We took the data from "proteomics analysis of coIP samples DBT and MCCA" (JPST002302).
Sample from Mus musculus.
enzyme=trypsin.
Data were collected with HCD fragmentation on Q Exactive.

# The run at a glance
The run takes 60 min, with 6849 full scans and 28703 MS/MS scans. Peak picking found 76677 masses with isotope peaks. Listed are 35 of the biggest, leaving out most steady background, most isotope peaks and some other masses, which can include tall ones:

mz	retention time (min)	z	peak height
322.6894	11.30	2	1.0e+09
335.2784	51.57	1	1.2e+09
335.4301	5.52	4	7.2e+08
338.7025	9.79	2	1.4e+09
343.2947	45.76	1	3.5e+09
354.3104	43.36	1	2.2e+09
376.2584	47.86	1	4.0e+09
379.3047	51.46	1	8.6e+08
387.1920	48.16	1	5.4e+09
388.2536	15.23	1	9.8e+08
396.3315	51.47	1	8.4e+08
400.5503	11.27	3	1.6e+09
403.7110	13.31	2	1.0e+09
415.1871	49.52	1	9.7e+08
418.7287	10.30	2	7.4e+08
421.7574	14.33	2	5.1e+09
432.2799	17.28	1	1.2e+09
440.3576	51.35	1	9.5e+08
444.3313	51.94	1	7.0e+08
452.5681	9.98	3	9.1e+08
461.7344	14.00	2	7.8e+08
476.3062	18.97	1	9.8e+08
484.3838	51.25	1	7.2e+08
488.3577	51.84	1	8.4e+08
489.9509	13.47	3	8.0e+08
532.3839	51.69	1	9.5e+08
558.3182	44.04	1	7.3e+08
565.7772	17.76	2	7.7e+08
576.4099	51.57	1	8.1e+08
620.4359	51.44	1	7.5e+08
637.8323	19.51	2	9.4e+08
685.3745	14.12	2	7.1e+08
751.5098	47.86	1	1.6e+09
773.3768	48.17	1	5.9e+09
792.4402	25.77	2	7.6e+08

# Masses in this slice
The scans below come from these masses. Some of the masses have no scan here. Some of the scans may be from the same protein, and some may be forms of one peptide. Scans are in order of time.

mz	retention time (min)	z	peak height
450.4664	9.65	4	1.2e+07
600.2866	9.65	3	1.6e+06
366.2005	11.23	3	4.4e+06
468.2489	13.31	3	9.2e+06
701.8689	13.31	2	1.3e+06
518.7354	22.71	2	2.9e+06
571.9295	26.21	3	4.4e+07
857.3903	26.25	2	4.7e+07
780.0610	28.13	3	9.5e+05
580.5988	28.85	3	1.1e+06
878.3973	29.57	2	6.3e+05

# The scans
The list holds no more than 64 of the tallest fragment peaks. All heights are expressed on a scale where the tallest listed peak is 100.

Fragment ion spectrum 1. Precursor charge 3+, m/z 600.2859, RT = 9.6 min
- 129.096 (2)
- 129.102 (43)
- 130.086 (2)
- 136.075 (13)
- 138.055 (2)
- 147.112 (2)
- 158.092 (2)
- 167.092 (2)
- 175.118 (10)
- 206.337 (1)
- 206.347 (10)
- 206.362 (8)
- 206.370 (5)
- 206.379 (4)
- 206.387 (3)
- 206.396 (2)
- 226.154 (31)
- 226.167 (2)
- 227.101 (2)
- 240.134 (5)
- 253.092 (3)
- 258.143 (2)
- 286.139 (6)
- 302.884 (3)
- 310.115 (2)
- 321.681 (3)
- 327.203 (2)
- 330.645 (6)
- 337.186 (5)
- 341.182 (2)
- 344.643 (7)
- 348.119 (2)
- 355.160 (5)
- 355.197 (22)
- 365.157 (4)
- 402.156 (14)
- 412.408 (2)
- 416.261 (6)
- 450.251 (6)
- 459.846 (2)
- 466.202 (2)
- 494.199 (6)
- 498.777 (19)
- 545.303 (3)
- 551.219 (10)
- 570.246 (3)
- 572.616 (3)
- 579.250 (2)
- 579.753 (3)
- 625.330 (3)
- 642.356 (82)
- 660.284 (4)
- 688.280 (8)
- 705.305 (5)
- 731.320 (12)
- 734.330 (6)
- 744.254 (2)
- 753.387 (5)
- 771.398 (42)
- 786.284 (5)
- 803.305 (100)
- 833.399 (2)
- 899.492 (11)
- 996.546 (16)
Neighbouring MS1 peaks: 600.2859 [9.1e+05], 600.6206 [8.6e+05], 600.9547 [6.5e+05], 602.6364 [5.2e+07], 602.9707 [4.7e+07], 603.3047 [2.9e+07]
Candidates, best first:
1. RGEEGHDPKEPEQLR + a sodium ion in place of a proton (+21.982 Da) (site open)	probable, 90%
Source protein: Heterogeneous nuclear ribonucleoprotein A3 (Hnrnpa3, Q8BG05)
Peaks accounted for: y1-NH3 158.092, y1 175.118, int PK 226.154, int EP 227.101, int KE-H2O 240.134, int HD 253.092, int KE 258.143, int GHD 310.115, y5++ 321.681, int PKE-H2O 337.186, int DPK 341.182, b6++ 344.643, int PEQ 355.160, int PKE 355.197, b3 365.157, b7++ 402.156, y3 416.261, y7++ 450.251, a4 466.202, b4 494.199, y8++ 498.777, y4 545.303, b5 551.219, b10-H2O++ 570.246, b10++ 579.250, b10++ 13C 579.753, y5-NH3 625.330, y5 642.356, a6 660.284, b6 688.280, y6-H2O 753.387, y6 771.398, b7-NH3 786.284, b7 803.305, y7 899.492, y8 996.546

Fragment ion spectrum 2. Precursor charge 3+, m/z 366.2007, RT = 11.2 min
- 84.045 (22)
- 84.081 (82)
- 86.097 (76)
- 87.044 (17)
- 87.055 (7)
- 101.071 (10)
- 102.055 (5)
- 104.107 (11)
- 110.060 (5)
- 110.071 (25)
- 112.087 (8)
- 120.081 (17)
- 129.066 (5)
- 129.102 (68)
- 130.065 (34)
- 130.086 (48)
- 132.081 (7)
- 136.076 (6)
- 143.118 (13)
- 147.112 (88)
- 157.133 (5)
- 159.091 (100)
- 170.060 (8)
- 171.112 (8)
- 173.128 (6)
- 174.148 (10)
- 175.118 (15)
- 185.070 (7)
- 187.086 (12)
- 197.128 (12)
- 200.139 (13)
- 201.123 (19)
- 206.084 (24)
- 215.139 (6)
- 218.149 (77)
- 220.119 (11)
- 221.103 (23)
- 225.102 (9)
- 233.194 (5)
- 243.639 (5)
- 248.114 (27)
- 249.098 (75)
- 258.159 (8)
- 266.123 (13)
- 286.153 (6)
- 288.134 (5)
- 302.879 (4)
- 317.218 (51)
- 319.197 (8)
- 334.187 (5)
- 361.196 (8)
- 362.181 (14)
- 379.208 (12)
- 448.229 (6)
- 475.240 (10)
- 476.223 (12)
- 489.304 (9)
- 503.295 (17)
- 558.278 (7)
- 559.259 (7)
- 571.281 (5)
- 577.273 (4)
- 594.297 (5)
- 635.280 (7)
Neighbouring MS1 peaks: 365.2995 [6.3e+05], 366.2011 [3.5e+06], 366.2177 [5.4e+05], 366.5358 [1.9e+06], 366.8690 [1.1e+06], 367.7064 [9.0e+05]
Candidates, best first:
1. QHINTWVAK	confident, 99%
Source protein: Serpin B6 (Serpinb6, Q60854)
Peaks accounted for: immonium Q-NH3 84.045, immonium K-NH3 84.081, immonium L/I 86.097, immonium N 87.055, a1 101.071, immonium H 110.071, y1-H2O 129.102, y1-NH3 130.086, int VA-CO 143.118, y1 147.112, immonium W 159.091, int VA 171.112, y2-H2O 200.139, y2-NH3 201.123, y2 218.149, y4-NH3++ 243.639, b2-H2O 248.114, b2-NH3 249.098, int WV-CO 258.159, b2 266.123, int WV 286.153, int TW 288.134, y3 317.218, b3-H2O 361.196, b3-NH3 362.181, b3 379.208, b4-H2O 475.240, b4-NH3 476.223, y4 503.295, b5-NH3 577.273, b5 594.297

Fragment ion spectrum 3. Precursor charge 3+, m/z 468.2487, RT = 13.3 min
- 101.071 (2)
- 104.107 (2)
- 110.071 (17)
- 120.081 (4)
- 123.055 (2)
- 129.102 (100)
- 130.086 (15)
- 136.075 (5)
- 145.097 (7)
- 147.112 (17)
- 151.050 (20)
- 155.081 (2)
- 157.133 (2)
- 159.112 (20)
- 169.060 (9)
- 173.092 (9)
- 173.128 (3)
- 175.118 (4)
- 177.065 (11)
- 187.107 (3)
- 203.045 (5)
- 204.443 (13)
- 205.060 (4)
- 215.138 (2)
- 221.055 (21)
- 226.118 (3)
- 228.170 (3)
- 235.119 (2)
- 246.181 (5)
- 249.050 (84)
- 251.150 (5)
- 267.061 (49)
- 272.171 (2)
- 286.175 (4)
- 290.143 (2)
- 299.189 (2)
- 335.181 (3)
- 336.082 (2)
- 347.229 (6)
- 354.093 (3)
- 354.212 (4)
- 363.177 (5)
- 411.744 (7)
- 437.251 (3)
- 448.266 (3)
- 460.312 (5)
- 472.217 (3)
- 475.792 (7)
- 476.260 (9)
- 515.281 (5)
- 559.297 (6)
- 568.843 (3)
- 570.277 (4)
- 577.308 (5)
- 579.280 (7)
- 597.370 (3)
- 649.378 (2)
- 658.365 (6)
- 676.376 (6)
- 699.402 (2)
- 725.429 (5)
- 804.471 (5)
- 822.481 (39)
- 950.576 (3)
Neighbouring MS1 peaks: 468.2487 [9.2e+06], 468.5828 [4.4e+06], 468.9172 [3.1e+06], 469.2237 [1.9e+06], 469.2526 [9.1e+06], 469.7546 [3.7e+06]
Candidates, best first:
1. EDSVKPGAHLTVK + a sodium ion in place of a proton (+21.982 Da) (site open)	probable, 90%
Source protein: Heterogeneous nuclear ribonucleoprotein A3 (Hnrnpa3, Q8BG05)
Peaks accounted for: immonium H 110.071, y1-H2O 129.102, y1-NH3 130.086, y1 147.112, int PG 155.081, int SV-CO 159.112, int SV 187.107, int LT 215.138, int PGA 226.118, y2-H2O 228.170, y2 246.181, b2-H2O 249.050, int HL 251.150, b2 267.061, y5++ 299.189, b3-H2O 336.082, y3 347.229, b3 354.093, y7-H2O++ 354.212, int PGAH 363.177, y8++ 411.744, y4 460.312, b9++ 472.217, y9++ 475.792, int PGAHL 476.260, y11++ 568.843, b11-H2O++ 570.277, int PGAHLT 577.308, b11++ 579.280, y5 597.370, y7 725.429, y8-H2O 804.471, y8 822.481, y9 950.576

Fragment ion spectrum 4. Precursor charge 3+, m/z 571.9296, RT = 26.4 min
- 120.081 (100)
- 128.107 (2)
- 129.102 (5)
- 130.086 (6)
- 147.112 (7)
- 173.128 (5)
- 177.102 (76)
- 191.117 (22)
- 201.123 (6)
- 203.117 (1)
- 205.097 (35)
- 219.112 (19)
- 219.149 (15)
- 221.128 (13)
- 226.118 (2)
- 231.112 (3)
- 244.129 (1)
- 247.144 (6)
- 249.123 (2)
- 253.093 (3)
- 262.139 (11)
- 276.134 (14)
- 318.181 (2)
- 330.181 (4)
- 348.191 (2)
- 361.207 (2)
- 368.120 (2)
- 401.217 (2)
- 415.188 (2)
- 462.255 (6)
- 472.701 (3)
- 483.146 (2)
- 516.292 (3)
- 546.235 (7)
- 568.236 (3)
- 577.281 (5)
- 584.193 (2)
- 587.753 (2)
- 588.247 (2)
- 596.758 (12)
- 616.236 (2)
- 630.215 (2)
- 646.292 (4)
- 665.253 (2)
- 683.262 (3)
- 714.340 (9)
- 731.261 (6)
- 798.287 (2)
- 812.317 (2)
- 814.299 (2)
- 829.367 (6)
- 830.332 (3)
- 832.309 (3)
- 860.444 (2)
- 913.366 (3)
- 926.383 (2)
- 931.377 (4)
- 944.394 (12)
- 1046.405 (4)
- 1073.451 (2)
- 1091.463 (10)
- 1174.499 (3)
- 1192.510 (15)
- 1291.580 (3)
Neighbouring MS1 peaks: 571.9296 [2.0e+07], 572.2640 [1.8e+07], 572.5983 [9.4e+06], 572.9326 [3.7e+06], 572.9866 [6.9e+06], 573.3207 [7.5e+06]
Candidates, best first:
1. GFAFVTFDDHDTVDK	confident, 99%
Source protein: Heterogeneous nuclear ribonucleoprotein A3 (Hnrnpa3, Q8BG05)
Peaks accounted for: immonium F 120.081, y1-H2O 129.102, y1-NH3 130.086, y1 147.112, int VT-CO 173.128, a2 177.102, int FA-CO 191.117, int VT 201.123, b2 205.097, int FA 219.112, int FV-CO 219.149, int TF-CO 221.128, int TF-H2O 231.112, y2-H2O 244.129, int FV 247.144, int TF 249.123, int DH 253.093, y2 262.139, b3 276.134, int AFV 318.181, int FVT-H2O 330.181, int FVT 348.191, y3 361.207, int DDH 368.120, y7++ 415.188, y4 462.255, y8++ 472.701, int DDHD 483.146, y9++ 546.235, y5 577.281, y10-H2O++ 587.753, y10-NH3++ 588.247, y10++ 596.758, y11++ 646.292, y6 714.340, y7 829.367, y8-H2O 926.383, y8 944.394, y9-H2O 1073.451, y9 1091.463, y10-H2O 1174.499, y10 1192.510, y11 1291.580

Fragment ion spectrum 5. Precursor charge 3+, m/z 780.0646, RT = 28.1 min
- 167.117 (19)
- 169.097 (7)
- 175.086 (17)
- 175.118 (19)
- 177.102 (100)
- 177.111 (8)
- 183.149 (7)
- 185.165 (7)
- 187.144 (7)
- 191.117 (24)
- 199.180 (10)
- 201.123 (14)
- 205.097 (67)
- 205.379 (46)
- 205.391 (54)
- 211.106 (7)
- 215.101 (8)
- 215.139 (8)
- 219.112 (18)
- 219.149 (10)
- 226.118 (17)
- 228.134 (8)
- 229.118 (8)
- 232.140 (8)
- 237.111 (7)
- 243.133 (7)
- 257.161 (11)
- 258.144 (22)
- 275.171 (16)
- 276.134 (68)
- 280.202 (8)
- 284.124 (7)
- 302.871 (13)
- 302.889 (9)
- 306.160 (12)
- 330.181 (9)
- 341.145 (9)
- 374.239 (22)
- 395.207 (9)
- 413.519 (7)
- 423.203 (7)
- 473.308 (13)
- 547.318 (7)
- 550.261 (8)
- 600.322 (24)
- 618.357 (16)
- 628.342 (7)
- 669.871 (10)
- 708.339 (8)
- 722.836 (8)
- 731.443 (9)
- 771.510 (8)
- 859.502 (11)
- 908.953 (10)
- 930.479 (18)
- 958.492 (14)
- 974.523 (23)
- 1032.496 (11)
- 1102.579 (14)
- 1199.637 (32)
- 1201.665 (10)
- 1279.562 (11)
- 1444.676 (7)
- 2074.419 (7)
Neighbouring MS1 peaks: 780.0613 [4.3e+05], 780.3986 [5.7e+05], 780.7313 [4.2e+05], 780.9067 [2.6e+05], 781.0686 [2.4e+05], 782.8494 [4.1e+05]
Compared with scan 4, the neutral mass is about 624.40 Da heavier. Recurring here: that scan's b2 and b3. Moved by the same mass, divided by the ion's charge: that scan's y1 to 771.510 (y6 here), y5 to 1201.665 (y10 here), y10++ to 908.953 (y15++ here), y11++ to 958.492 (y16++ here).
Candidates, best first:
1. GFAFVTFDDHDTVDK[Carbamidomethyl]IVVQK	likely, 70%
Source protein: Heterogeneous nuclear ribonucleoprotein A3 (Hnrnpa3, Q8BG05), if the peptide is right
Peaks accounted for: a2 177.102, b2 205.097, y2-H2O 257.161, y2-NH3 258.144, y2 275.171, b3 276.134, y3 374.239, a4 395.207, b4 423.203, y4 473.308, y11++ 669.871, y6 771.510, y15++ 908.953, y16++ 958.492, b18++ 1032.496, y10 1201.665

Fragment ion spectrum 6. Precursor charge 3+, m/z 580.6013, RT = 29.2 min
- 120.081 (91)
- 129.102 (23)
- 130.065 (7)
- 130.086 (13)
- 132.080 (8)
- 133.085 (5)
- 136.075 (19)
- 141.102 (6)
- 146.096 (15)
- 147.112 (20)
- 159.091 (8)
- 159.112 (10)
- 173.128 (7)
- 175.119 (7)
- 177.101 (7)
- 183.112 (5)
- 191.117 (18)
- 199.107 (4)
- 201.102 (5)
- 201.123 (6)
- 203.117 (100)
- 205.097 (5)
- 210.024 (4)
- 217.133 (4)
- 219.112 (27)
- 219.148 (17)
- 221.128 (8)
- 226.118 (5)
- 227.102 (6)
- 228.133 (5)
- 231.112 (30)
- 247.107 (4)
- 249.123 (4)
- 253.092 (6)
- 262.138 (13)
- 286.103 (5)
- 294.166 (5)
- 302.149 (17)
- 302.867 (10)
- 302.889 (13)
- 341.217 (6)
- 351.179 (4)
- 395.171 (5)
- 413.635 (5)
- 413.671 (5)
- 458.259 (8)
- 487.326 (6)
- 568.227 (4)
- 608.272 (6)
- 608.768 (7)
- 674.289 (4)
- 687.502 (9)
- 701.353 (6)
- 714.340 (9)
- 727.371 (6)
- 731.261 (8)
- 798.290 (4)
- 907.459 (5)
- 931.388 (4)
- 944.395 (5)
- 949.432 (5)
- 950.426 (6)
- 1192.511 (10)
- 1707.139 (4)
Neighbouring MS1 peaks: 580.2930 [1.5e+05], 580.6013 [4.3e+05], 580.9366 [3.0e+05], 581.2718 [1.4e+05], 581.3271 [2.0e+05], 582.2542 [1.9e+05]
Compared with scan 4, the neutral mass is about 26.02 Da heavier. Shared peaks include scan 4's y1, y2, y6, y8 and y10. Moved by the same mass: scan 4's b2 to 231.112, b3 to 302.149.
Candidates, best first:
1. [Delta:H(2)C(2)]-GFAFVTFDDHDTVDK	probable, 85%
Source protein: Heterogeneous nuclear ribonucleoprotein A3 (Hnrnpa3, Q8BG05)
Peaks accounted for: immonium F 120.081, y1-H2O 129.102, y1-NH3 130.086, y1 147.112, int VT-CO 173.128, int VT-H2O 183.112, int FA-CO 191.117, int VT 201.123, a2 203.117, int FA 219.112, int TF-CO 221.128, b2 231.112, int TF 249.123, int DH 253.092, y2 262.138, b3 302.149, y6 714.340, y8 944.395, y10 1192.511

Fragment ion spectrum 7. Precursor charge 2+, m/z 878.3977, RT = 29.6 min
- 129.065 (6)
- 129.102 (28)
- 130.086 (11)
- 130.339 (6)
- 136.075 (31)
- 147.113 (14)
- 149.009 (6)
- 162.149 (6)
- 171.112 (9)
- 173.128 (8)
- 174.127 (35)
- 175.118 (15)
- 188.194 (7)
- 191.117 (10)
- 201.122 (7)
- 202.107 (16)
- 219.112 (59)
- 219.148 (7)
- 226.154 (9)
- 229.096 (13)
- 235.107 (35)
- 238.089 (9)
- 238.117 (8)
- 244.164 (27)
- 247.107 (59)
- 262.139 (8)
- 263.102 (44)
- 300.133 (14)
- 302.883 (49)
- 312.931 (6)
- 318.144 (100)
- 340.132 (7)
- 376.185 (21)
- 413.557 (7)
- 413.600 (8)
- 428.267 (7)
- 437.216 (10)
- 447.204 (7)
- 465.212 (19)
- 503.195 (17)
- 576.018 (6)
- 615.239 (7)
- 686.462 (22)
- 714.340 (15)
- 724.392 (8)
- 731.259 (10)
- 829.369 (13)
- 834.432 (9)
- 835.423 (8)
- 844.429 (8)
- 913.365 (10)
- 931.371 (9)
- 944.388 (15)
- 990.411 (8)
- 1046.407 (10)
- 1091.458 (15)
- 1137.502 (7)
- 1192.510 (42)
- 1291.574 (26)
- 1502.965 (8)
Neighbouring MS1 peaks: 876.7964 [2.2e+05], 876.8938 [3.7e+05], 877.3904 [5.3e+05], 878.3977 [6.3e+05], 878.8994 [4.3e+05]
Compared with scan 4, this peptide measures about 42.01 Da heavier. The peaks in common include scan 4's y1, y2, y6, y7, y8, y9, y10 and y11. Shifted by that mass: scan 4's b2 to 247.107, b3 to 318.144.
Candidates, best first:
1. [Acetyl]-GFAFVTFDDHDTVDK	likely, 65%
Source protein: Heterogeneous nuclear ribonucleoprotein A3 (Hnrnpa3, Q8BG05), if the peptide is right
Peaks accounted for: y1-H2O 129.102, y1-NH3 130.086, y1 147.113, int VT-CO 173.128, int VT 201.122, a2 219.112, b2-H2O 229.096, int FD-CO 235.107, b2 247.107, y2 262.139, int FD 263.102, b3-H2O 300.133, b3 318.144, a4 437.216, b4-H2O 447.204, b4 465.212, y6 714.340, y7 829.369, y8 944.388, y9 1091.458, y10 1192.510, y11 1291.574

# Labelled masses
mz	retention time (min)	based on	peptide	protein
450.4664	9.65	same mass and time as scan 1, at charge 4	RGEEGHDPKEPEQLR and a sodium ion in place of a proton (+21.982 Da), position not fixed by the fragments	Hnrnpa3
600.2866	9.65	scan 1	RGEEGHDPKEPEQLR and a sodium ion in place of a proton (+21.982 Da), position not fixed by the fragments	Hnrnpa3
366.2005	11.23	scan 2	QHINTWVAK	Serpinb6
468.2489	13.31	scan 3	EDSVKPGAHLTVK with a sodium ion in place of a proton (+21.982 Da) (unlocalised)	Hnrnpa3
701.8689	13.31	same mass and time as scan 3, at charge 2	EDSVKPGAHLTVK plus a sodium ion in place of a proton (+21.982 Da), site not determined	Hnrnpa3
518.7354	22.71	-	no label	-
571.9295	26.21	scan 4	GFAFVTFDDHDTVDK	Hnrnpa3
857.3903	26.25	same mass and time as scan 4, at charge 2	GFAFVTFDDHDTVDK	Hnrnpa3
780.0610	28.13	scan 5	GFAFVTFDDHDTVDK[Carbamidomethyl]IVVQK (uncertain)	Hnrnpa3, if the peptide is right
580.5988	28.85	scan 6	[Delta:H(2)C(2)]-GFAFVTFDDHDTVDK	Hnrnpa3
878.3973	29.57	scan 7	[Acetyl]-GFAFVTFDDHDTVDK (uncertain)	Hnrnpa3, if the peptide is right

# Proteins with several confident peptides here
- Scans 1, 3, 4 and 6: 3 peptides of Heterogeneous nuclear ribonucleoprotein A3 (Hnrnpa3, Q8BG05). These scans cover residues 21-35, 114-126 and 168-182 of its 379 residues. Scans 5 and 7 may belong here too.